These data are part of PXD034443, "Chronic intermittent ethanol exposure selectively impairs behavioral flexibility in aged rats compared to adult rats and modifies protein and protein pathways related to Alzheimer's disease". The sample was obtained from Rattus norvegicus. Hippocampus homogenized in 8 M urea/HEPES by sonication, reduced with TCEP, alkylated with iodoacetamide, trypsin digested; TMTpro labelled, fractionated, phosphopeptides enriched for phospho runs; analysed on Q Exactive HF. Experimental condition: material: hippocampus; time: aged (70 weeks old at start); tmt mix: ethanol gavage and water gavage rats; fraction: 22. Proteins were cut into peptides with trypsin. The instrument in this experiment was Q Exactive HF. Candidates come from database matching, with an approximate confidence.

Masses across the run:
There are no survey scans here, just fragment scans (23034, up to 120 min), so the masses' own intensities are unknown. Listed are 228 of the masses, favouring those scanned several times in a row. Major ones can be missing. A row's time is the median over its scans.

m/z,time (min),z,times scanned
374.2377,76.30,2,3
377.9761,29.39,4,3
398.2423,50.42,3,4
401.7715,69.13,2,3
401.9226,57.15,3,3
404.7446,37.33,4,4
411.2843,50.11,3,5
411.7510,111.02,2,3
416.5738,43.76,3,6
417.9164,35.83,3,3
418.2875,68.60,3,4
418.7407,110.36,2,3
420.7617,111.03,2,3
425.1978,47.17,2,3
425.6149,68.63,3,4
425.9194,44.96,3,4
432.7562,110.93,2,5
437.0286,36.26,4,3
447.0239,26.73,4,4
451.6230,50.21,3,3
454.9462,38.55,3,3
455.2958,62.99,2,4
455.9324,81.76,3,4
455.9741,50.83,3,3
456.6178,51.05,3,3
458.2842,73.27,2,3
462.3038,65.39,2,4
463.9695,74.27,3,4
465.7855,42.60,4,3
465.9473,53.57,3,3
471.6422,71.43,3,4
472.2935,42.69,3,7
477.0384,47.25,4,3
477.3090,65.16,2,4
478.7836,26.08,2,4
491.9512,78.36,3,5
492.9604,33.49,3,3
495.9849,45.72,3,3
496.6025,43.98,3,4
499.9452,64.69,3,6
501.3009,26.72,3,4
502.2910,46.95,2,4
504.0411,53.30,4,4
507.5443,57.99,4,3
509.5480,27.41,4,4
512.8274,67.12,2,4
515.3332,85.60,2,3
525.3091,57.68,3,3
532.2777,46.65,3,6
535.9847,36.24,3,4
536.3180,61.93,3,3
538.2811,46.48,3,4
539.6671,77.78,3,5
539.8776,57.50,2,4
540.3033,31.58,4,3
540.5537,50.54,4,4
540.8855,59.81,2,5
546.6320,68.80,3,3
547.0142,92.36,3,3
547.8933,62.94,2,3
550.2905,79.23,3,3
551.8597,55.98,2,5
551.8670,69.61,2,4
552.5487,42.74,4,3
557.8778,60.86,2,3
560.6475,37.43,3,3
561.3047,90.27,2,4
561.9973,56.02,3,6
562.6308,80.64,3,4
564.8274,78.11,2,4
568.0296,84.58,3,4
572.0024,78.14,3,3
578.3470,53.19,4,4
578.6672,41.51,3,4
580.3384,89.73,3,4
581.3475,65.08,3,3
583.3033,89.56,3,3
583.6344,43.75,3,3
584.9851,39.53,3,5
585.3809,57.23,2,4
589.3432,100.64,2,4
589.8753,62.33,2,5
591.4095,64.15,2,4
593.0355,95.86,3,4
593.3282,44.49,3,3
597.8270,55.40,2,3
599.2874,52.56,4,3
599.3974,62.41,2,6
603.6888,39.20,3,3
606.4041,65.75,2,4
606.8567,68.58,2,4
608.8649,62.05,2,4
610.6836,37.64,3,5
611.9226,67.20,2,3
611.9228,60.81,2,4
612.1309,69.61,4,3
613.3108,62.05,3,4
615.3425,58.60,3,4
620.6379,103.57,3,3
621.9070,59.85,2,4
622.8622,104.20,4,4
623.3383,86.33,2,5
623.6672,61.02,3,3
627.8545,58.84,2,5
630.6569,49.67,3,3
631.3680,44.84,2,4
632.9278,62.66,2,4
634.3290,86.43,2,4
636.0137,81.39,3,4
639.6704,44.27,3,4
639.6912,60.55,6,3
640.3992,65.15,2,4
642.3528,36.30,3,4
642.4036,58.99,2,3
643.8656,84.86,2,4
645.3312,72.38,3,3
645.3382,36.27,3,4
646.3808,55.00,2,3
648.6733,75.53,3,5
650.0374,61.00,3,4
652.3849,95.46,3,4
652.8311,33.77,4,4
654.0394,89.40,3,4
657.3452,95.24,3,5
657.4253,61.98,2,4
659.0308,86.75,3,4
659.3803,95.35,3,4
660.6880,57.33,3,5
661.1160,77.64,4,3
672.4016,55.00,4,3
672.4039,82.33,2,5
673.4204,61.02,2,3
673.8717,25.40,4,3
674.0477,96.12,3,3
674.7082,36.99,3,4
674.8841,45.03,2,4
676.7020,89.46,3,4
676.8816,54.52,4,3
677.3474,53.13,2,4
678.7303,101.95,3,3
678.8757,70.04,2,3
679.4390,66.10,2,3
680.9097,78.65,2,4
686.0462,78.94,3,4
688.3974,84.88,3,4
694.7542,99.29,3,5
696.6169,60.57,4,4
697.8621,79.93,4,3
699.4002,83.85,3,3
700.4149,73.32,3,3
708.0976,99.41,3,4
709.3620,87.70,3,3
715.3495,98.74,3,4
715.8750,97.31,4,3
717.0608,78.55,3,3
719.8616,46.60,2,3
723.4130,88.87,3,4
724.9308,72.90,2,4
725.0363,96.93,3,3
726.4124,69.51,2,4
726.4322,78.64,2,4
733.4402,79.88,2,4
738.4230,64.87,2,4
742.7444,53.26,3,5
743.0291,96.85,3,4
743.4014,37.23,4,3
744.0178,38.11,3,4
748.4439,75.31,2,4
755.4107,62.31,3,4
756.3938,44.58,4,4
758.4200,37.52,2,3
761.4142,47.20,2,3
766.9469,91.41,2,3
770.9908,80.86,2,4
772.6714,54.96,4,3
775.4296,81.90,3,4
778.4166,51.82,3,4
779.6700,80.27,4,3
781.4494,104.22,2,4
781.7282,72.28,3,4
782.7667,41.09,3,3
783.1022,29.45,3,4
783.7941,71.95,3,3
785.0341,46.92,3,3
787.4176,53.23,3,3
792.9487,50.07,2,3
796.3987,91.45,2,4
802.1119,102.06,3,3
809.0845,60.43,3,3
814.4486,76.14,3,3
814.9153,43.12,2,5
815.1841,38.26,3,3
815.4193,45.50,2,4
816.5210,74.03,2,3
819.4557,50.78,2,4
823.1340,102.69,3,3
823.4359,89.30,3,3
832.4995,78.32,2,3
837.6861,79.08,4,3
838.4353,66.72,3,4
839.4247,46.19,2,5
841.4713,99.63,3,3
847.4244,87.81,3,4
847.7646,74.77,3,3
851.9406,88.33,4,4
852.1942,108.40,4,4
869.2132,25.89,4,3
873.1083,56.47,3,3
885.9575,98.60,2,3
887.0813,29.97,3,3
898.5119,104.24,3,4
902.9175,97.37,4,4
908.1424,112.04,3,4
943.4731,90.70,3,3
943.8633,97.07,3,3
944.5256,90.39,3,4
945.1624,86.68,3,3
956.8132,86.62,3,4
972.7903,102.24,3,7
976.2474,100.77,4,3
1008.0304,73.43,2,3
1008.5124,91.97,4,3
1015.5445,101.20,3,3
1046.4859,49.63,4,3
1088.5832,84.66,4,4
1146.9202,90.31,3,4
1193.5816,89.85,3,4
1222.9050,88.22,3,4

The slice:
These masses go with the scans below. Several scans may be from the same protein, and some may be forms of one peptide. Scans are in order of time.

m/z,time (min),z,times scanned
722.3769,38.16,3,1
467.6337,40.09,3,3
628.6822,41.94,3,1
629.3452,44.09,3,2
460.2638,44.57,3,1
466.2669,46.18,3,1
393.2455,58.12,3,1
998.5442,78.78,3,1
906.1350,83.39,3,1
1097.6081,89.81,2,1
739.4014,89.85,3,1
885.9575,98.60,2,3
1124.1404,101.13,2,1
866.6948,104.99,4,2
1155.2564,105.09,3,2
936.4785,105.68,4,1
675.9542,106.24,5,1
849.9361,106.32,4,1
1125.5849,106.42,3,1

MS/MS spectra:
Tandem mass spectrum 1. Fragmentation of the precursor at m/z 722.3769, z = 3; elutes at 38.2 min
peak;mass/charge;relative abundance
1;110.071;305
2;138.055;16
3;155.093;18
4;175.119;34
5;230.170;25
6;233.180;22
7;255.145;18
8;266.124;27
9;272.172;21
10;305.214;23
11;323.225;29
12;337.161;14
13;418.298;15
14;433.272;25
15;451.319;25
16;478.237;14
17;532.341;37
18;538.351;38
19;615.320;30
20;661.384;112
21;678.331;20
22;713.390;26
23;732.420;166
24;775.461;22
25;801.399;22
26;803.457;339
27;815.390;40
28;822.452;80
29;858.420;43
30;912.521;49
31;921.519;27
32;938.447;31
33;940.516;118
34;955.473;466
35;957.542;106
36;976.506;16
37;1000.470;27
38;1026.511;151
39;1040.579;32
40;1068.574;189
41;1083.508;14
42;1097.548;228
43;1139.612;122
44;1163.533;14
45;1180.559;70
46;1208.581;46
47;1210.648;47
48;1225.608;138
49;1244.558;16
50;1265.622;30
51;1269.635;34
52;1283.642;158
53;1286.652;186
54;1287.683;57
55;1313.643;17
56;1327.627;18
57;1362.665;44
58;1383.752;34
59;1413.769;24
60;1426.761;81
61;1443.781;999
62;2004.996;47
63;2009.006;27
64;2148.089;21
Fragment annotation: y(1) +R at 175.119, y(2) +P at 272.172, y(6) at 615.320, y(7) +W at 801.399, y(8) +G at 858.420, y(9) +P at 955.473, y(9) 2+ at 478.237, y(10) +A at 1026.511, y(11) +A at 1097.548, y(12) +Q at 1225.608, y(13) +H at 1362.665, b(2) +(tmtpro)-GA at 433.272, b(3) +V at 532.341, b(4) +E at 661.384, b(5) +A at 732.420, b(6) +A at 803.457, b(7) +H at 940.516, b(8) +Q at 1068.574, b(9) +A at 1139.612, b(10) +A at 1210.648, y(2)-NH3 at 255.145, y(9)-NH3 at 938.447, y(12)-NH3 at 1208.581, a(6) at 775.461, a(7) at 912.521, a(8) at 1040.579, int. HQ at 266.124, int. AHQ at 337.161, imm(H) at 110.071, tag ion at 305.214
Match: (tmtpro)-GAVEAAHQAAPGWGAQSPR - 0.99
Protein: Aldehyde dehydrogenase family 16 member A1 (Aldh16a1, Q3T1L0)

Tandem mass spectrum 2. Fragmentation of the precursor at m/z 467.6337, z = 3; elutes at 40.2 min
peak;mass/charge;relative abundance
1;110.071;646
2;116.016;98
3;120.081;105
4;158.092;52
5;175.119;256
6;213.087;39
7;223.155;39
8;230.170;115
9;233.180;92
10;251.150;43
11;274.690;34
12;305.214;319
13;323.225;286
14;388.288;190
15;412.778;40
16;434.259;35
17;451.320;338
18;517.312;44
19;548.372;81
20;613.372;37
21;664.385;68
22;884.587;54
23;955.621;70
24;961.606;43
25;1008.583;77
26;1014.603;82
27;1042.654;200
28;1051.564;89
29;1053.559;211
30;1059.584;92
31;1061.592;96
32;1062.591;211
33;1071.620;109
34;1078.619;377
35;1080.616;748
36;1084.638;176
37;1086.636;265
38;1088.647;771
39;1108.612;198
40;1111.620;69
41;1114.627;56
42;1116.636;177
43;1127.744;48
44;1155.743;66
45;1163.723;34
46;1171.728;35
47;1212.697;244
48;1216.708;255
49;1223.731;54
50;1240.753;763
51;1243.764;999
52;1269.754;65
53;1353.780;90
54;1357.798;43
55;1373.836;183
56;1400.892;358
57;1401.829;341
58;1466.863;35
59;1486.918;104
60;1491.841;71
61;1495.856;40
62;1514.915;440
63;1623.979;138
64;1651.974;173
Fragment annotation: y(1) +R at 175.119, y(5) at 517.312, y(6) +F at 664.385, b(2) +(tmtpro)-K(tmtpro)F at 884.587, b(3) +A at 955.621, b(4) +S at 1042.654, b(5) +I at 1155.743, y(1)-NH3 at 158.092, a(5) at 1127.744, precursor at 1400.892, imm(F) at 120.081, tag ion at 305.214
Match: (tmtpro)-K(tmtpro)FASIAR - 0.90
Protein: Muscarinic acetylcholine receptor M4 (Chrm4, P08485)

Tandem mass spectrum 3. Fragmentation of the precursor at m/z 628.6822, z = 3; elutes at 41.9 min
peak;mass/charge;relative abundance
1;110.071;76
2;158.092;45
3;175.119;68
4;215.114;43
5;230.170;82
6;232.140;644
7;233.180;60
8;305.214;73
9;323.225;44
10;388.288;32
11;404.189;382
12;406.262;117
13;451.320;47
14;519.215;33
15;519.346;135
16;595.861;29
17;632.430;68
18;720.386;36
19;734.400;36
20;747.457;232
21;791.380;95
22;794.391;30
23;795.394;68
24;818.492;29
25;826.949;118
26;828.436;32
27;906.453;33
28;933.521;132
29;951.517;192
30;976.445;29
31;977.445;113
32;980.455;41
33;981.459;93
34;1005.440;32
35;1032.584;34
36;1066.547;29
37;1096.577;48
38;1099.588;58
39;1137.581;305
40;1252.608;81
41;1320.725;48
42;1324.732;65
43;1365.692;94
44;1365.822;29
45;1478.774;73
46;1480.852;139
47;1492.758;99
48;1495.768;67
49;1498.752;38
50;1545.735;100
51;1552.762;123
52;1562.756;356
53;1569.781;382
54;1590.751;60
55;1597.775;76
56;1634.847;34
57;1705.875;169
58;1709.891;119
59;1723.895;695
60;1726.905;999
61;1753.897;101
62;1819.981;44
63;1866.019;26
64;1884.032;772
Fragment annotation: y(1) +R at 175.119, y(2) +G at 232.140, y(4) +GD at 404.189, y(5) +D at 519.215, y(6) +K(tmtpro) at 951.517, y(7) +D at 1066.547, y(8) +A at 1137.581, y(9) +N(deam) at 1252.608, y(10) +I at 1365.692, y(11) +I at 1478.774, b(1) +(tmtpro)-T at 406.262, b(2) +I at 519.346, b(3) +I at 632.430, b(4) +N(deam) at 747.457, b(5) +A at 818.492, b(6) +D at 933.521, b(7) +K(tmtpro) at 1365.822, b(8) +D at 1480.852, b(10) 2+ +GD at 826.949, y(1)-NH3 at 158.092, y(2)-NH3 at 215.114, precursor at 1884.032, int. DK(tmtpro)DG at 720.386, int. N(deam)ADK(tmtpro) at 734.400, tag ion at 305.214
Match: (tmtpro)-TIIN(deam)ADK(tmtpro)DGDGR - 0.99
Protein: Calcineurin subunit B type 1 (Ppp3r1, P63100)

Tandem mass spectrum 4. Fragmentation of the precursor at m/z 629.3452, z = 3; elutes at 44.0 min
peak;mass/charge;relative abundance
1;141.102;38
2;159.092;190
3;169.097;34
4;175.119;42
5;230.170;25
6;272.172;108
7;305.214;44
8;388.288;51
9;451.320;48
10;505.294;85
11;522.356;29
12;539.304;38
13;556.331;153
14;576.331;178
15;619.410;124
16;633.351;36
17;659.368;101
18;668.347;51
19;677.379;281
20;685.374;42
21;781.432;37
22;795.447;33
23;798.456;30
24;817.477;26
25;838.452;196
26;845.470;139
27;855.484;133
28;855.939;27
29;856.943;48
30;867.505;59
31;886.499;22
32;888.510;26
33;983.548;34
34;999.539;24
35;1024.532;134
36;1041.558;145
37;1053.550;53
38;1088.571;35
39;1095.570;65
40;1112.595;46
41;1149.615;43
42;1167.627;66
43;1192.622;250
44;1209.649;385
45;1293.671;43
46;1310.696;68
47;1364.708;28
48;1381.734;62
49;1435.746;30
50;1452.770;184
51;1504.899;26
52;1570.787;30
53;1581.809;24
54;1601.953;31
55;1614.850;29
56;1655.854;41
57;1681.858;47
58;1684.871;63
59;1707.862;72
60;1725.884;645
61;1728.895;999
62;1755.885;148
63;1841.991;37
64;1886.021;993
Fragment annotation: y(1) +R at 175.119, y(2) +P at 272.172, y(4) +QR at 556.331, y(5) +E at 685.374, y(6) +L at 798.456, y(7) +G at 855.484, y(8) +W at 1041.558, y(9) +A at 1112.595, y(10) +P at 1209.649, y(11) +T at 1310.696, y(12) +A at 1381.734, y(13) +A at 1452.770, b(2) +(tmtpro)-EA at 505.294, b(3) +A at 576.331, b(4) +T at 677.379, b(6) +PA at 845.470, b(8) +WG at 1088.571, b(12) at 1614.850, y(4)-NH3 at 539.304, y(5)-NH3 at 668.347, y(6)-NH3 at 781.432, y(7)-NH3 at 838.452, y(8)-NH3 at 1024.532, y(9)-NH3 at 1095.570, y(10)-NH3 at 1192.622, y(11)-NH3 at 1293.671, y(12)-NH3 at 1364.708, y(13)-NH3 at 1435.746, b(4)-H2O at 659.368, a(6) at 817.477, precursor at 1886.021, int. PA-CO at 141.102, int. PA at 169.097, imm(W) at 159.092, tag ion at 305.214
Match: (tmtpro)-EAATPAWGLEQRPR - 0.99
Protein: Protein CUSTOS (Custos, Q5I034)

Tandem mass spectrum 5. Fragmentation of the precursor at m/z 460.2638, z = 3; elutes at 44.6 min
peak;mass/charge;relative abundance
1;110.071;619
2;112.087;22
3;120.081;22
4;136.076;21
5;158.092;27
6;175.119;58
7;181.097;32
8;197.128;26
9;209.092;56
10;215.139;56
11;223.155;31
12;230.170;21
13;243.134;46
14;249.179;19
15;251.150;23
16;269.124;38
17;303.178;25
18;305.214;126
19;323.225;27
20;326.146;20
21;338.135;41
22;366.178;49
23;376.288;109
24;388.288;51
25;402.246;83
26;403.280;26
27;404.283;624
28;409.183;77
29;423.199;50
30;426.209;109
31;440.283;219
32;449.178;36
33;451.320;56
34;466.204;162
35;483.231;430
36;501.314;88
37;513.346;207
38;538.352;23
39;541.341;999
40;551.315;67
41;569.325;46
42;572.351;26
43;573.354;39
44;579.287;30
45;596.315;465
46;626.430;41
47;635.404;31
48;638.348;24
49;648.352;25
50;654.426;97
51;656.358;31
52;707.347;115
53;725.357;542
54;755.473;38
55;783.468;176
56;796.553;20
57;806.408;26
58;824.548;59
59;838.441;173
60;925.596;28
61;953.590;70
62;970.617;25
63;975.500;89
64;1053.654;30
Fragment annotation: y(1) +R at 175.119, y(4) +PD(-h2o)G at 426.209, y(5) +G at 483.231, y(6) +I at 596.315, y(7) +E at 725.357, y(8) +I at 838.441, y(9) +H at 975.500, b(1) +(tmtpro)-V at 404.283, b(2) +H at 541.341, b(3) +I at 654.426, b(4) +E at 783.468, y(1)-NH3 at 158.092, y(4)-NH3 at 409.183, y(5)-NH3 at 466.204, y(6)-NH3 at 579.287, y(7)-H2O at 707.347, a(1) at 376.288, a(2) at 513.346, a(3) at 626.430, a(4) at 755.473, int. IE-CO at 215.139, int. HI-CO at 223.155, int. IE at 243.134, int. HI at 251.150, imm(H) at 110.071, imm(R-NH3) at 112.087, tag ion at 305.214
Match: (tmtpro)-VHIEIGPD(-h2o)GR - 0.85
Protein: Heterogeneous nuclear ribonucleoprotein H2 (Hnrnph1, A0ABZ3NNF1) (or a close relative)

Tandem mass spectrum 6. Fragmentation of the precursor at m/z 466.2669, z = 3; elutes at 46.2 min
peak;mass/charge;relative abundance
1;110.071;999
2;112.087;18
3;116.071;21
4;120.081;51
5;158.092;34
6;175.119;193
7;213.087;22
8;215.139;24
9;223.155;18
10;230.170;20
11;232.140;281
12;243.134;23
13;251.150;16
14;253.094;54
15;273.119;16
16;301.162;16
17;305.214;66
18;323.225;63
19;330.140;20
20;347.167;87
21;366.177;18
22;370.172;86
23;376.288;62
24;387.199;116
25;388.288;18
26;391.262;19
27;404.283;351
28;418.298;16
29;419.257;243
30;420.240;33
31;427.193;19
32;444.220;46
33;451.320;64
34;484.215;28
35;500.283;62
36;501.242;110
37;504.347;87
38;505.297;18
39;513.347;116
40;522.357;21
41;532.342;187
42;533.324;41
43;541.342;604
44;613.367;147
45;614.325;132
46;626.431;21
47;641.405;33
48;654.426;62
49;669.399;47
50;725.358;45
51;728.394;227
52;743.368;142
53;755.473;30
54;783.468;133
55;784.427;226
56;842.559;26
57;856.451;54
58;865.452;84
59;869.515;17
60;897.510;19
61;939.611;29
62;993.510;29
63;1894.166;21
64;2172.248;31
Relative to scan 5, this peptide measures about 18.01 Da heavier. The peaks in common include that scan's b(1), b(2), b(3), b(4) and y(1). Shifted by that mass: scan 5's y(4) to 444.220, y(5) to 501.242, y(6) to 614.325, y(7) to 743.368, y(8) to 856.451.
Fragment annotation: y(1) +R at 175.119, y(2) +G at 232.140, y(3) +D at 347.167, y(4) +P at 444.220, y(5) +G at 501.242, y(6) +I at 614.325, y(7) +E at 743.368, y(8) +I at 856.451, y(9) +H at 993.510, b(1) +(tmtpro)-V at 404.283, b(2) +H at 541.342, b(3) +I at 654.426, b(4) +E at 783.468, y(1)-NH3 at 158.092, y(3)-NH3 at 330.140, y(4)-NH3 at 427.193, y(5)-NH3 at 484.215, y(7)-H2O at 725.358, a(1) at 376.288, a(2) at 513.347, a(3) at 626.431, a(4) at 755.473, int. PD at 213.087, int. IE-CO at 215.139, int. HI-CO at 223.155, int. IE at 243.134, int. HI at 251.150, imm(H) at 110.071, imm(R-NH3) at 112.087, tag ion at 305.214
Match: (tmtpro)-VHIEIGPDGR - 0.99
Protein: Heterogeneous nuclear ribonucleoprotein H2 (Hnrnph1, A0ABZ3NNF1) (or a close relative)

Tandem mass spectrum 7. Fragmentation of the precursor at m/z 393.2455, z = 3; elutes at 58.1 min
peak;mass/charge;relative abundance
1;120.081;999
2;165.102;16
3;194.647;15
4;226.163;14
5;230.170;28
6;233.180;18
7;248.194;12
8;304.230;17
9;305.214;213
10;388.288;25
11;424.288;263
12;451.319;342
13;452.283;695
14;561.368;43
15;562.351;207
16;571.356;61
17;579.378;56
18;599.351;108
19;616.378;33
Fragment annotation: y(1) +K(tmtpro) at 451.319, y(1) 2+ at 226.163, y(2) +Q at 579.378, b(5) at 599.351, y(2)-H2O at 561.368, y(2)-NH3 at 562.351, a(5) at 571.356, tag ion at 305.214
Match: (ac)-SIRVTQK(tmtpro) - 0.90

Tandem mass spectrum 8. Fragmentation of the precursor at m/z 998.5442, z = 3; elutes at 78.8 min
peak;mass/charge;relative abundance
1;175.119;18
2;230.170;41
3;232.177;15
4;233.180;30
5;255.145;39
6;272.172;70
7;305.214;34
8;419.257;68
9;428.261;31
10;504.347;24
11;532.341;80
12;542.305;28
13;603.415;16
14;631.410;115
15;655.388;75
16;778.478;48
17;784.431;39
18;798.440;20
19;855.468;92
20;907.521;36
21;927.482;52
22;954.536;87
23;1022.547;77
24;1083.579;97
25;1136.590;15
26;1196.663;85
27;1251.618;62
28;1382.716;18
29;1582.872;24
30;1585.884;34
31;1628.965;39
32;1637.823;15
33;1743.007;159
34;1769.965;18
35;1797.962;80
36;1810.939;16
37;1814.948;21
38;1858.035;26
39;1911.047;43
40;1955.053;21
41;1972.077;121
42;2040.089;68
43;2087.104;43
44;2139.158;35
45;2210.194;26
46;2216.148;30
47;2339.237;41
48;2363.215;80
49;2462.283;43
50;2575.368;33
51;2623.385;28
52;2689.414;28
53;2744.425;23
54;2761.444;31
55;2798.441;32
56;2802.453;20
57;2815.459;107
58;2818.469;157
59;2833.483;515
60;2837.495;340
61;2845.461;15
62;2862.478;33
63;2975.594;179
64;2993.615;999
Fragment annotation: y(1) +R at 175.119, y(2) +P at 272.172, y(4) +GV at 428.261, y(5) +N at 542.305, y(6) +L at 655.388, y(7) +E at 784.431, y(8) +A at 855.468, y(9) +V at 954.536, y(10) +E at 1083.579, y(11) +L at 1196.663, y(12) +K(tmtpro) at 1628.965, y(13) +N at 1743.007, y(14) +D at 1858.035, y(15) +N at 1972.077, y(16) +D at 2087.104, y(17) +E at 2216.148, y(18) +F at 2363.215, y(19) +V at 2462.283, y(20) +L at 2575.368, b(1) +(tmtpro)-N at 419.257, b(2) +L at 532.341, b(3) +V at 631.410, b(4) +F at 778.478, b(5) +E at 907.521, b(6) +D at 1022.547, b(7) +N at 1136.590, b(8) +D at 1251.618, b(10) +NK(tmtpro) at 1797.962, b(11) +L at 1911.047, b(12) +E at 2040.089, b(13) +V at 2139.158, b(14) +A at 2210.194, b(15) +E at 2339.237, b(18) +LNG at 2623.385, y(2)-NH3 at 255.145, y(15)-NH3 at 1955.053, a(2) at 504.347, a(3) at 603.415, a(10) at 1769.965, precursor at 2993.615, tag ion at 305.214
Match: (tmtpro)-NLVFEDNDNK(tmtpro)LEVAELNGVPR - 0.99
Protein: Isoform 2 of Plakophilin-2 (Pkp2, F1M7L9-2)

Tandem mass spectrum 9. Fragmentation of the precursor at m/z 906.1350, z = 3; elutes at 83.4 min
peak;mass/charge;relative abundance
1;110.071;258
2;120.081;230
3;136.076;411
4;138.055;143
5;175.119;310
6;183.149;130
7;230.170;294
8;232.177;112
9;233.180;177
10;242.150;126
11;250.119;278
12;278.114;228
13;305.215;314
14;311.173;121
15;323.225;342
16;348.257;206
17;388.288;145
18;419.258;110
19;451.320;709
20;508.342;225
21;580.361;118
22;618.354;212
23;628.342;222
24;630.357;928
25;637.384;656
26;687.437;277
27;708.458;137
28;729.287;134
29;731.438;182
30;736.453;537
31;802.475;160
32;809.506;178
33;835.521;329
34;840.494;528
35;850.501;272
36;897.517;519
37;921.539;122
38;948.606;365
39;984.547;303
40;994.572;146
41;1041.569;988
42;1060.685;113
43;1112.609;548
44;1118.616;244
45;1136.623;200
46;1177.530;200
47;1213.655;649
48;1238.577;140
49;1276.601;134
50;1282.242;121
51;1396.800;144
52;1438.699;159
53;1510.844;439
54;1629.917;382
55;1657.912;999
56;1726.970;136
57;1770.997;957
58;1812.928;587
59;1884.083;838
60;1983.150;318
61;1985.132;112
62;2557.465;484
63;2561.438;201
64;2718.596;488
Fragment annotation: y(1) +R at 175.119, y(6) at 630.357, y(8) +PI at 840.494, y(9) +G at 897.517, y(10) +S at 984.547, y(11) +G at 1041.569, y(12) +A at 1112.609, y(13) +T at 1213.655, b(2) +NY at 278.114, a(2) at 250.119, int. LGA at 242.150, imm(Y) at 136.076
Match: NYTQEASLGALQNLTAGSGPIPTSVAR - 0.90
Protein: Isoform 2 of Plakophilin-2 (Pkp2, F1M7L9-2) (or a close relative)

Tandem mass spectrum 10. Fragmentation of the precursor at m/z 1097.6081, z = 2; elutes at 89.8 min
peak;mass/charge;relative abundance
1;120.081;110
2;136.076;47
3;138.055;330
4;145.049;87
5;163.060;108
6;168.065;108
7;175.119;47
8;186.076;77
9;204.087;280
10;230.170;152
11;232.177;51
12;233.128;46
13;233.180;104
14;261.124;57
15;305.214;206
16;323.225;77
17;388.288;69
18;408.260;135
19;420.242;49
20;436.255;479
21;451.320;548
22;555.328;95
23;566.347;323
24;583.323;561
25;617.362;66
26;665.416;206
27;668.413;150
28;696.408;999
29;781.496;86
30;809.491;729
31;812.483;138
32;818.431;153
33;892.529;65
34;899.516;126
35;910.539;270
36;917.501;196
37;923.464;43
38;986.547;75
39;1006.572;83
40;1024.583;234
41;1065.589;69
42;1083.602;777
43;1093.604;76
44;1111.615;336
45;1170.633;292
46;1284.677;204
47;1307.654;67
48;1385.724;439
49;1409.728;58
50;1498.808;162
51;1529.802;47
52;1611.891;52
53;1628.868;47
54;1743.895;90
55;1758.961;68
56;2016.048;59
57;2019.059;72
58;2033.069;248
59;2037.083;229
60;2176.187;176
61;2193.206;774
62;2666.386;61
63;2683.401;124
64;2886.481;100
Fragment annotation: y(1) +K(tmtpro) at 451.320, y(2) +D at 566.347, y(3) +V at 665.416, y(4) +F at 812.483, y(5) +S at 899.516, y(6) +S at 986.547, y(7) +P at 1083.602, y(8) +S at 1170.633, y(9) +N at 1284.677, y(10) +T at 1385.724, y(11) +I at 1498.808, y(12) +L at 1611.891, y(13) +F at 1758.961, b(1) +(tmtpro)-M at 436.255, b(2) +F at 583.323, b(3) +L at 696.408, b(4) +I at 809.491, b(5) +T at 910.539, b(6) +N at 1024.583, b(7) +S at 1111.615, b(11) at 1529.802, b(12) +V at 1628.868, b(13) +D at 1743.895, y(7)-H2O at 1065.589, b(5)-H2O at 892.529, b(6)-H2O at 1006.572, b(7)-H2O at 1093.604, a(1) at 408.260, a(2) at 555.328, a(3) at 668.413, a(4) at 781.496, imm(F) at 120.081, tag ion at 305.214
Match: (tmtpro)-MFLITNSPSSFVDK(tmtpro) - 0.99
Protein: 5'-nucleotidase domain containing 3 (Nt5dc3, D3ZAI6)

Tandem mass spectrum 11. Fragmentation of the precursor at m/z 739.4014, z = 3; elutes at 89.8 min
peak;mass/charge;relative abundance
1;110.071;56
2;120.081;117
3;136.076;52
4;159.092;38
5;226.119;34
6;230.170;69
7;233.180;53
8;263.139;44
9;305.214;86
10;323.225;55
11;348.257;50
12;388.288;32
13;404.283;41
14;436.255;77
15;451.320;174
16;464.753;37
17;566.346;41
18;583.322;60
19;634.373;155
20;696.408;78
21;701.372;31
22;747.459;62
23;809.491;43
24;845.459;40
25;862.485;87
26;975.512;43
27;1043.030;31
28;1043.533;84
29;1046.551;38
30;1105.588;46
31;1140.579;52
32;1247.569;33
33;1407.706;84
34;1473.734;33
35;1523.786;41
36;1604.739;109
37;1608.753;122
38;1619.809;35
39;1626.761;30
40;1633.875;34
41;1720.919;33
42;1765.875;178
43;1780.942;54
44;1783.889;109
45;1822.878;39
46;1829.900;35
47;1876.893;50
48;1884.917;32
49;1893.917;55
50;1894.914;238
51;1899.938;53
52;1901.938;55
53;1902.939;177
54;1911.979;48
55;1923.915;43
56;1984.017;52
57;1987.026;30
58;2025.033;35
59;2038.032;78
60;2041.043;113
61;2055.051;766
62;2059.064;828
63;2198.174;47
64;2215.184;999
Fragment annotation: y(1) +K(tmtpro) at 451.320, y(7) at 1105.588, y(10) +TNS at 1407.706, y(12) +LI at 1633.875, y(13) +F at 1780.942, b(1) +(tmtpro)-M at 436.255, b(2) +F at 583.322, b(3) +L at 696.408, b(4) +I at 809.491, b(13) at 1765.875, imm(F) at 120.081, tag ion at 305.214
Match: (tmtpro)-MFLITNSPSSFVDK(tmtpro) with a sodium ion in place of a proton (+21.982 Da) (unlocalised) - 0.40
Protein: 5'-nucleotidase domain containing 3 (Nt5dc3, D3ZAI6), if the peptide is right

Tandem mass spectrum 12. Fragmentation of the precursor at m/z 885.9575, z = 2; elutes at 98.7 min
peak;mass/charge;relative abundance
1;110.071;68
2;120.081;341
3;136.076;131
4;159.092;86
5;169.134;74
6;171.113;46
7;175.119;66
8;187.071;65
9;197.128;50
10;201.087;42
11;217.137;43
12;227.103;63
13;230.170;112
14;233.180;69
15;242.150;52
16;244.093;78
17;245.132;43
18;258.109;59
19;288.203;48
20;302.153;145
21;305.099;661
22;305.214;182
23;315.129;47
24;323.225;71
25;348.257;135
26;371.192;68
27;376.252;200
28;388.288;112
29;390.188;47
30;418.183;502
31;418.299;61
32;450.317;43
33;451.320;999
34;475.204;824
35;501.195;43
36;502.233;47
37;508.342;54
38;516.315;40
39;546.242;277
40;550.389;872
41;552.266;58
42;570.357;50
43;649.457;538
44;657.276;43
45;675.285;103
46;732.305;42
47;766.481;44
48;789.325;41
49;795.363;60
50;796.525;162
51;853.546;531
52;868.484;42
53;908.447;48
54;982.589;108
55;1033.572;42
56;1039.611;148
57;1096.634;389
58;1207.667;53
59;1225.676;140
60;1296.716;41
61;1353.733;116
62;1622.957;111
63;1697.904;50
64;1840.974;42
Fragment annotation: y(1) +K(tmtpro) at 451.320, y(2) +V at 550.389, y(3) +V at 649.457, y(4) +F at 796.525, y(5) +G at 853.546, y(6) +E at 982.589, y(7) +G at 1039.611, y(8) +G at 1096.634, y(9) +E at 1225.676, y(10) +A at 1296.716, y(11) +G at 1353.733, b(2) +(ac)-MM at 305.099, b(3) +L at 418.183, b(4) +G at 475.204, b(5) +A at 546.242, b(6) +E at 675.285, b(7) +G at 732.305, b(8) +G at 789.325, y(9)-H2O at 1207.667, b(6)-H2O at 657.276, a(3) at 390.188, int. LG at 171.113, int. EG at 187.071, int. AE at 201.087, int. ML-CO at 217.137, int. LGA at 242.150, int. EGG at 244.093, int. ML at 245.132, int. GAE at 258.109, int. MLG at 302.153, int. GAEG at 315.129, int. LGAE at 371.192, imm(F) at 120.081, tag ion at 305.214
Match: (ac)-MMLGAEGGEGFVVK(tmtpro) - 0.99
Protein: Heterogeneous nuclear ribonucleoprotein H2 (Hnrnph1, A0ABZ3NNF1)

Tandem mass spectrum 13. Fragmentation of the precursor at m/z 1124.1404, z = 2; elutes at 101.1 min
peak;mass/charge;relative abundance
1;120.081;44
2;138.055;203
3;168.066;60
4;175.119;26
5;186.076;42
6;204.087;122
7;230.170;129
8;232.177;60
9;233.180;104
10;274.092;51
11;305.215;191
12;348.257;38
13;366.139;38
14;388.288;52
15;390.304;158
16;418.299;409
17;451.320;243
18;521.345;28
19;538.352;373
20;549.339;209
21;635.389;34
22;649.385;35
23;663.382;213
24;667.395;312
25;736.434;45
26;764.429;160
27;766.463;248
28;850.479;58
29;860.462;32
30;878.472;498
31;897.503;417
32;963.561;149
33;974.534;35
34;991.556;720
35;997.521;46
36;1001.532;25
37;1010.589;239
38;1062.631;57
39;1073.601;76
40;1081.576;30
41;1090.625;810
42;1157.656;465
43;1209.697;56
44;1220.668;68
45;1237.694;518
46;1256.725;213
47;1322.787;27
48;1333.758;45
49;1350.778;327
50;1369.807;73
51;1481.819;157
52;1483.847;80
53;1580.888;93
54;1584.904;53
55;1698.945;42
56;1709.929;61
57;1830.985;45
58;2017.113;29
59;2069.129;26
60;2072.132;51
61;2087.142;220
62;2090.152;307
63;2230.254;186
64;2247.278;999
Fragment annotation: y(1) +K(tmtpro) at 451.320, y(2) +S at 538.352, y(3) +E at 667.395, y(4) +V at 766.463, y(5) +M at 897.503, y(6) +I at 1010.589, y(7) +F at 1157.656, y(8) +V at 1256.725, y(9) +L at 1369.807, y(10) +N at 1483.847, y(11) +T at 1584.904, y(12) +N at 1698.945, b(1) +(tmtpro)-L at 418.299, b(2) +M at 549.339, b(3) +N at 663.382, b(4) +T at 764.429, b(5) +N at 878.472, b(6) +L at 991.556, b(7) +V at 1090.625, b(8) +F at 1237.694, b(9) +I at 1350.778, b(10) +M at 1481.819, b(11) +V at 1580.888, b(12) +E at 1709.929, y(3)-H2O at 649.385, b(5)-H2O at 860.462, b(6)-NH3 at 974.534, b(7)-NH3 at 1073.601, b(8)-NH3 at 1220.668, b(9)-NH3 at 1333.758, a(1) at 390.304, a(2) at 521.345, a(3) at 635.389, a(4) at 736.434, a(5) at 850.479, a(6) at 963.561, a(7) at 1062.631, a(8) at 1209.697, a(9) at 1322.787, precursor at 2247.278, imm(F) at 120.081, tag ion at 305.215
Match: (tmtpro)-LMNTNLVFIMVESK(tmtpro) - 0.99
Protein: Voltage-dependent calcium channel subunit alpha-2/delta-1 (Cacna2d1, P54290)

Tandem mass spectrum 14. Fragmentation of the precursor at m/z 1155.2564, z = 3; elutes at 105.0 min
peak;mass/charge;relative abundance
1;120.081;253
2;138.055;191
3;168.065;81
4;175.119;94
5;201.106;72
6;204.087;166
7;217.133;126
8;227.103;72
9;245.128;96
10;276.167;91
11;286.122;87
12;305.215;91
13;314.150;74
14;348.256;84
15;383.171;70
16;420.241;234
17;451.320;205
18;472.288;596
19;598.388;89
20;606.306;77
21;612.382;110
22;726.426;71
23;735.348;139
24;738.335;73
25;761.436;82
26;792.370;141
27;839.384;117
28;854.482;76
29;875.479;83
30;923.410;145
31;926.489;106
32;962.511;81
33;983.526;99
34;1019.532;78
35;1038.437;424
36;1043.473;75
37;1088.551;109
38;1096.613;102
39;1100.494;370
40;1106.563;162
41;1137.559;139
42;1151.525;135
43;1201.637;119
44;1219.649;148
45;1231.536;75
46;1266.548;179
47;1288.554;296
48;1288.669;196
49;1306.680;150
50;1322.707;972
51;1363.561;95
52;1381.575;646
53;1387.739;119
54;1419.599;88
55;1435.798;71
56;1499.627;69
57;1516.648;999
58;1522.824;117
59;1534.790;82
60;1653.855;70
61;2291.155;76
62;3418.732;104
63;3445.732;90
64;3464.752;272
Fragment annotation: y(1) +R at 175.119, y(5) at 612.382, y(6) +N at 726.426, y(7) +Q at 854.482, y(8) +Q(deam) at 983.526, y(9) +L at 1096.613, y(11) +PE at 1322.707, y(12) +L at 1435.798, y(13) +S at 1522.824, y(14) +M at 1653.855, b(4) at 761.436, b(5) +N at 875.479, b(6) +S at 962.511, b(7) +G at 1019.532, b(8) +S at 1106.563, b(9) +L at 1219.649, b(10) +S at 1306.680, b(12) +VE at 1534.790, b(8)-H2O at 1088.551, b(9)-H2O at 1201.637, b(10)-H2O at 1288.669, b(11)-H2O at 1387.739, imm(F) at 120.081, tag ion at 305.215
Match: (tmtpro)-LDLDNSGSLSVEEFMSLPELQ(deam)QNPLVQR - 0.95
Protein: Calcineurin subunit B type 1 (Ppp3r1, P63100)

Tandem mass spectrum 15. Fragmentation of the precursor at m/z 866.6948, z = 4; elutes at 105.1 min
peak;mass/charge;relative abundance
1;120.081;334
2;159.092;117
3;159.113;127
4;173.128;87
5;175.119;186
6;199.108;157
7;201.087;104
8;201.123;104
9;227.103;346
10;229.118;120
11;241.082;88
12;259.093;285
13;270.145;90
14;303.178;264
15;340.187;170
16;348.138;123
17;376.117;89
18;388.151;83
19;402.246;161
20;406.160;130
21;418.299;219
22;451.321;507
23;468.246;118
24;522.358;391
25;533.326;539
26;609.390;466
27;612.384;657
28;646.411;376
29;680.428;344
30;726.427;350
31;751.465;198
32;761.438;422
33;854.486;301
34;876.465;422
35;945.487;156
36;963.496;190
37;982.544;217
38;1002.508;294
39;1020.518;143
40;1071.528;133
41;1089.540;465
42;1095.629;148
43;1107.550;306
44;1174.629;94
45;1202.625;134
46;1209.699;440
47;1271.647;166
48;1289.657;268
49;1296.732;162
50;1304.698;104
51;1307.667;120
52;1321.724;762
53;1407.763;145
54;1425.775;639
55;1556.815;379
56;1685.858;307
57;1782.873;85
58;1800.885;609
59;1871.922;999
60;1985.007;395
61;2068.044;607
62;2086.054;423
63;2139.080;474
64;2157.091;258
Same neutral mass as scan 14, in a different charge state and at about the same time. A modification may sit on another residue here, which would move the fragments between the two sites. Recurring here: that scan's b(4), y(1), y(5), y(6) and y(7).
Fragment annotation: y(1) +R at 175.119, y(2) +Q at 303.178, y(3) +V at 402.246, y(5) +PL at 612.384, y(6) +N at 726.427, y(7) +Q at 854.486, y(8) +Q at 982.544, y(9) +L at 1095.629, y(11) +PE at 1321.724, y(18) at 2157.091, b(1) +(tmtpro)-L at 418.299, b(2) +D at 533.326, b(3) +L at 646.411, b(4) +D at 761.438, b(5) +N(deam) at 876.465, b(6) +S at 963.496, b(7) +G at 1020.518, b(8) +S at 1107.550, b(10) +LS at 1307.667, y(11)-NH3 at 1304.698, y(18)-H2O at 2139.080, b(6)-H2O at 945.487, b(7)-H2O at 1002.508, b(8)-H2O at 1089.540, b(9)-H2O at 1202.625, b(10)-H2O at 1289.657, int. SL-CO at 173.128, int. PE-CO at 199.108, int. SL at 201.123, int. PE at 227.103, int. DL at 229.118, int. EE-H2O at 241.082, int. EE at 259.093, int. LPE at 340.187, int. EEF-H2O at 388.151, int. EEF at 406.160, int. PELQ at 468.246, imm(F) at 120.081
Match: (tmtpro)-LDLDN(deam)SGSLSVEEFMSLPELQQNPLVQR - 0.99
Protein: Calcineurin subunit B type 1 (Ppp3r1, P63100)

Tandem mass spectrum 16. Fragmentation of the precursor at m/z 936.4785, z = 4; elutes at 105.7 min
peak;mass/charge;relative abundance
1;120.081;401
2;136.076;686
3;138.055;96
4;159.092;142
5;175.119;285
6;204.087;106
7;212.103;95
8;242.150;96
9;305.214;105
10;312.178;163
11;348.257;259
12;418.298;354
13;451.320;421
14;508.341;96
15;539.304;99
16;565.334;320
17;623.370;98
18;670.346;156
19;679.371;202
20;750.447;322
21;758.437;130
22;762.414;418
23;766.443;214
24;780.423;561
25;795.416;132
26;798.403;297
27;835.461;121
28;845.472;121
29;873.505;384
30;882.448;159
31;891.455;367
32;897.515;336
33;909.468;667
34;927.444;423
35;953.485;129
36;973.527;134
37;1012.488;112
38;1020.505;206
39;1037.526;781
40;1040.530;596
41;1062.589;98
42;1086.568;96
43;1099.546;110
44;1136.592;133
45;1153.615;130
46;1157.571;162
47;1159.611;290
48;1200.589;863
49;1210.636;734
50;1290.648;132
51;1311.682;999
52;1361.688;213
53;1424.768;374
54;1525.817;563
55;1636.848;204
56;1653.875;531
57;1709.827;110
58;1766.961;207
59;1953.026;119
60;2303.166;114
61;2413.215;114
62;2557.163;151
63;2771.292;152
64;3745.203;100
Fragment annotation: y(1) +R at 175.119, y(2) +H at 312.178, y(4) +QV at 539.304, y(5) +M at 670.346, y(6) +Q at 798.403, y(7) +E at 927.444, y(8) +L at 1040.530, y(9) +L at 1153.615, y(10) +G at 1210.636, y(11) +T at 1311.682, y(12) +L at 1424.768, y(13) +T at 1525.817, y(14) +Q at 1653.875, y(15) +L at 1766.961, y(16) +W at 1953.026, b(1) +(tmtpro)-I at 418.298, b(2) +M(ox) at 565.334, b(3) +N at 679.371, b(4) +T at 780.423, b(5) +E at 909.468, b(6) +Q at 1037.526, b(7) +Y at 1200.589, y(9)-NH3 at 1136.592, y(14)-NH3 at 1636.848, y(20)-NH3 at 2413.215, b(4)-H2O at 762.414, b(5)-CH4SO at 845.472, b(5)-H2O at 891.455, b(6)-CH4SO at 973.527, b(6)-NH3 at 1020.505, int. IQ at 242.150, imm(Y) at 136.076, imm(W) at 159.092, tag ion at 305.214
Match: (tmtpro)-IM(ox)NTEQYIQTM(ox)TWLQTLTGLLEQMQVHR - 0.99
Protein: 5'-nucleotidase domain containing 3 (Nt5dc3, D3ZAI6)

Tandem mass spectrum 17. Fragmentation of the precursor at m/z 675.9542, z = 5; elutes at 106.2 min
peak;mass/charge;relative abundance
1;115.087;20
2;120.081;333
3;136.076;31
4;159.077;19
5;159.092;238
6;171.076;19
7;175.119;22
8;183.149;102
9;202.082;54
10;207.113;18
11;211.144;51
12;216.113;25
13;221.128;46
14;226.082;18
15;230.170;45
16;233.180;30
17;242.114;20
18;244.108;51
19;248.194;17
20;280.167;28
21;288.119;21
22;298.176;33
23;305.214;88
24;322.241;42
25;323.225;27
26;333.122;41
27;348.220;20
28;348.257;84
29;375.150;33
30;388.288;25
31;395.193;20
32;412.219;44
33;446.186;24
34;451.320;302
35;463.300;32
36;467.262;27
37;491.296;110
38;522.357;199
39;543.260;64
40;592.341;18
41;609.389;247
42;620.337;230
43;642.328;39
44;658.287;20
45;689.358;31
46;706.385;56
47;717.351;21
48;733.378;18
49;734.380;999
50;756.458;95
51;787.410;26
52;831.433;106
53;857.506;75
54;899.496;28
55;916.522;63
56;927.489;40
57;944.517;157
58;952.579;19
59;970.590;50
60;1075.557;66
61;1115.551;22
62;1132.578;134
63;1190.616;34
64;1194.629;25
Fragment annotation: y(1) +K(tmtpro) at 451.320, y(2) +A at 522.357, y(3) +S at 609.389, y(4) +F at 756.458, y(5) +T at 857.506, y(6) +L at 970.590, y(14) 2+ at 899.496, b(1) +(tmtpro)-W at 491.296, b(2) +E at 620.337, b(3) +N at 734.380, b(4) +P at 831.433, b(5) +L at 944.517, b(6) +M at 1075.557, b(7) +G at 1132.578, y(6)-H2O at 952.579, b(3)-NH3 at 717.351, b(5)-NH3 at 927.489, b(7)-NH3 at 1115.551, a(1) at 463.300, a(2) at 592.341, a(3) at 706.385, a(5) at 916.522, int. AS at 159.077, int. PL-CO at 183.149, int. SN at 202.082, int. PL at 211.144, int. GW-CO at 216.113, int. GW at 244.108, int. PLS-H2O at 280.167, int. TAD at 288.119, int. PLS at 298.176, int. SNM at 333.122, int. MGW at 375.150, int. PLSN at 412.219, int. MGWA at 446.186, int. PLSNM at 543.260, int. PLSNMV at 642.328, imm(F) at 120.081, imm(W) at 159.092, tag ion at 305.214
Match: (tmtpro)-WENPLMGWASTADPLSNMVLTFSAK(tmtpro) isolated at M+1 - 0.98
Protein: NADH dehydrogenase [ubiquinone] iron-sulfur protein 4, mitochondrial (Ndufs4, Q5XIF3)

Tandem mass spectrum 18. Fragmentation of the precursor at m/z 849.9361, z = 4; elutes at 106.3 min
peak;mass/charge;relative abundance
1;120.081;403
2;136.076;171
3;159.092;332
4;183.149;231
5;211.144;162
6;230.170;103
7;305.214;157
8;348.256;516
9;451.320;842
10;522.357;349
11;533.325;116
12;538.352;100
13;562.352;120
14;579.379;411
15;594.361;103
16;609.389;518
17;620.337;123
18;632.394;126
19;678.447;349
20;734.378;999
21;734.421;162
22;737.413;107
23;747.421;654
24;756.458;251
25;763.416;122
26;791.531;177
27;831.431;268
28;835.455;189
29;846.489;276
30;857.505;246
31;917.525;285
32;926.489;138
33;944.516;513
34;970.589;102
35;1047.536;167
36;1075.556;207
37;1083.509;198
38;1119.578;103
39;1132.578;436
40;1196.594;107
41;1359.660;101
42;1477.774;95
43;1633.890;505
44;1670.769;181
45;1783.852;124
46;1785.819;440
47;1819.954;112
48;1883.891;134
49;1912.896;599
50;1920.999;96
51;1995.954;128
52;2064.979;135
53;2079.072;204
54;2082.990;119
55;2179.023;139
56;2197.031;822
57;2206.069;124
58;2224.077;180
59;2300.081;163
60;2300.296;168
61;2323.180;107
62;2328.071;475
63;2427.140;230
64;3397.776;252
Fragment annotation: y(1) +K(tmtpro) at 451.320, y(2) +A at 522.357, y(3) +S at 609.389, y(4) +F at 756.458, y(5) +T at 857.505, y(6) +L at 970.589, y(14) at 1819.954, y(15) +T at 1920.999, y(17) +AS at 2079.072, b(2) +(tmtpro)-WE at 620.337, b(3) +N at 734.378, b(4) +P at 831.431, b(5) +L at 944.516, b(6) +M at 1075.556, b(7) +G at 1132.578, b(13) at 1785.819, b(15) +PL at 1995.954, b(16) +S at 2082.990, b(17) +N at 2197.031, b(18) +M at 2328.071, b(19) +V at 2427.140, b(16)-H2O at 2064.979, b(17)-H2O at 2179.023, a(18) at 2300.081, int. PL-CO at 183.149, int. PL at 211.144, imm(F) at 120.081, imm(W) at 159.092, tag ion at 305.214
Match: (tmtpro)-WENPLMGWASTADPLSNMVLTFSAK(tmtpro) with a sodium ion in place of a proton (+21.982 Da) (unlocalised) - 0.90
Protein: NADH dehydrogenase [ubiquinone] iron-sulfur protein 4, mitochondrial (Ndufs4, Q5XIF3)

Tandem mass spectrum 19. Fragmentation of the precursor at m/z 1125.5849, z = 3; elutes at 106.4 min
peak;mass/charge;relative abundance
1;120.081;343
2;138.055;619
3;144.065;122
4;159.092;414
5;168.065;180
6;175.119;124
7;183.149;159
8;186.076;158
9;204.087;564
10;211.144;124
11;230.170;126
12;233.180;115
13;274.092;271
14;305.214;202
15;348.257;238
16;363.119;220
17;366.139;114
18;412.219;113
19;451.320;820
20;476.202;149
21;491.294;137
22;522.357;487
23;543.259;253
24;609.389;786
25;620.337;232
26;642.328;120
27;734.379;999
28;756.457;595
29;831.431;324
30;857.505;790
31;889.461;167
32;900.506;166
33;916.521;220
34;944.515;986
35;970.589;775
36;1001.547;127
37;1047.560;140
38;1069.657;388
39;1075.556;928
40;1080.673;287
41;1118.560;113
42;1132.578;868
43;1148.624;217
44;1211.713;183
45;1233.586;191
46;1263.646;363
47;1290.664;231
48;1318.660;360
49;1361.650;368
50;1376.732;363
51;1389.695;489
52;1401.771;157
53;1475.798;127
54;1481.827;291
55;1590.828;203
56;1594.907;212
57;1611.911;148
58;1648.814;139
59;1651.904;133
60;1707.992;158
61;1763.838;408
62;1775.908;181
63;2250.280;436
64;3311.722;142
Against scan 18, the neutral mass is about 21.98 Da lighter. Shared peaks include that scan's b(6), b(7), y(1), y(2), y(3), y(4), y(5) and y(6). Moved by the same mass: scan 18's b(13) to 1763.838.
Fragment annotation: y(1) +K(tmtpro) at 451.320, y(2) +A at 522.357, y(3) +S at 609.389, y(4) +F at 756.457, y(5) +T at 857.505, y(6) +L at 970.589, y(7) +V at 1069.657, y(10) +SNM at 1401.771, y(12) +PL at 1611.911, b(1) +(tmtpro)-W at 491.294, b(2) +E at 620.337, b(3) +N at 734.379, b(4) +P at 831.431, b(5) +L at 944.515, b(6) +M at 1075.556, b(7) +G at 1132.578, b(8) +W at 1318.660, b(9) +A at 1389.695, b(12) +STA at 1648.814, b(13) +D at 1763.838, y(21)-H2O 2+ at 1263.646, a(5) at 916.521, a(6) at 1047.560, a(8) at 1290.664, int. PL-CO at 183.149, int. PL at 211.144, int. PLSN at 412.219, int. PLSNM at 543.259, int. PLSNMV at 642.328, imm(F) at 120.081, imm(W) at 159.092, tag ion at 305.214
Match: (tmtpro)-WENPLMGWASTADPLSNMVLTFSAK(tmtpro) - 0.99
Protein: NADH dehydrogenase [ubiquinone] iron-sulfur protein 4, mitochondrial (Ndufs4, Q5XIF3)

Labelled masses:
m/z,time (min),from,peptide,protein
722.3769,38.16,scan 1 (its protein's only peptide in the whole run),(tmtpro)-GAVEAAHQAAPGWGAQSPR,Aldh16a1 (rests on one peptide)
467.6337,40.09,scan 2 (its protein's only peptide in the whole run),(tmtpro)-K(tmtpro)FASIAR,Chrm4 (rests on one peptide)
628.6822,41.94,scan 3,(tmtpro)-TIIN(deam)ADK(tmtpro)DGDGR,Ppp3r1
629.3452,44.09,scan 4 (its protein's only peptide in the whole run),(tmtpro)-EAATPAWGLEQRPR,Custos (rests on one peptide)
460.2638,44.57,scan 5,(tmtpro)-VHIEIGPD(-h2o)GR,Hnrnph1 (or a close relative)
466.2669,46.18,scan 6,(tmtpro)-VHIEIGPDGR,Hnrnph1 (or a close relative)
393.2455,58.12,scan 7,(ac)-SIRVTQK(tmtpro),-
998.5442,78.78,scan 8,(tmtpro)-NLVFEDNDNK(tmtpro)LEVAELNGVPR,Pkp2
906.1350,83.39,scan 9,NYTQEASLGALQNLTAGSGPIPTSVAR,Pkp2 (or a close relative)
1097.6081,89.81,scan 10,(tmtpro)-MFLITNSPSSFVDK(tmtpro),Nt5dc3
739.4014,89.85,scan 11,(tmtpro)-MFLITNSPSSFVDK(tmtpro) + a sodium ion in place of a proton (+21.982 Da) (site open) (only a guess),"Nt5dc3, if the peptide is right"
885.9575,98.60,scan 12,(ac)-MMLGAEGGEGFVVK(tmtpro),Hnrnph1
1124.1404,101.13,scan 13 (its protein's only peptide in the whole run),(tmtpro)-LMNTNLVFIMVESK(tmtpro),Cacna2d1 (rests on one peptide)
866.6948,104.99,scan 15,(tmtpro)-LDLDN(deam)SGSLSVEEFMSLPELQQNPLVQR,Ppp3r1
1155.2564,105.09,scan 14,(tmtpro)-LDLDNSGSLSVEEFMSLPELQ(deam)QNPLVQR,Ppp3r1
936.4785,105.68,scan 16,(tmtpro)-IM(ox)NTEQYIQTM(ox)TWLQTLTGLLEQMQVHR,Nt5dc3
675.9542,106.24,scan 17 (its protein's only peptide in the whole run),(tmtpro)-WENPLMGWASTADPLSNMVLTFSAK(tmtpro) isolated at M+1,Ndufs4 (rests on one peptide)
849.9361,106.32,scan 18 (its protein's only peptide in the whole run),(tmtpro)-WENPLMGWASTADPLSNMVLTFSAK(tmtpro) + a sodium ion in place of a proton (+21.982 Da) (site open),Ndufs4 (rests on one peptide)
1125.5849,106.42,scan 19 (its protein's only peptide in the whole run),(tmtpro)-WENPLMGWASTADPLSNMVLTFSAK(tmtpro),Ndufs4 (rests on one peptide)

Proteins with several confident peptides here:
- Scans 3, 14 and 15: 2 peptides of Calcineurin subunit B type 1 (Ppp3r1, P63100). These scans cover residues 30-57 and 136-147 of its 170 residues.
- Scans 5, 6 and 12: 2 peptides of Heterogeneous nuclear ribonucleoprotein H2 (Hnrnph1, A0ABZ3NNF1). These scans cover residues 1-14 and 317-326 of its 449 residues. 1 of the peptides could also come from a close relative.
- Scans 8 and 9: 2 peptides of Isoform 2 of Plakophilin-2 (Pkp2, F1M7L9-2). These scans cover residues 379-399 and 610-636 of its 795 residues. 1 of the peptides could also come from a close relative.
- Scans 10 and 16: 2 peptides of 5'-nucleotidase domain containing 3 (Nt5dc3, D3ZAI6). These scans cover residues 293-306 and 417-444 of its 546 residues. Scan 11 may belong here too.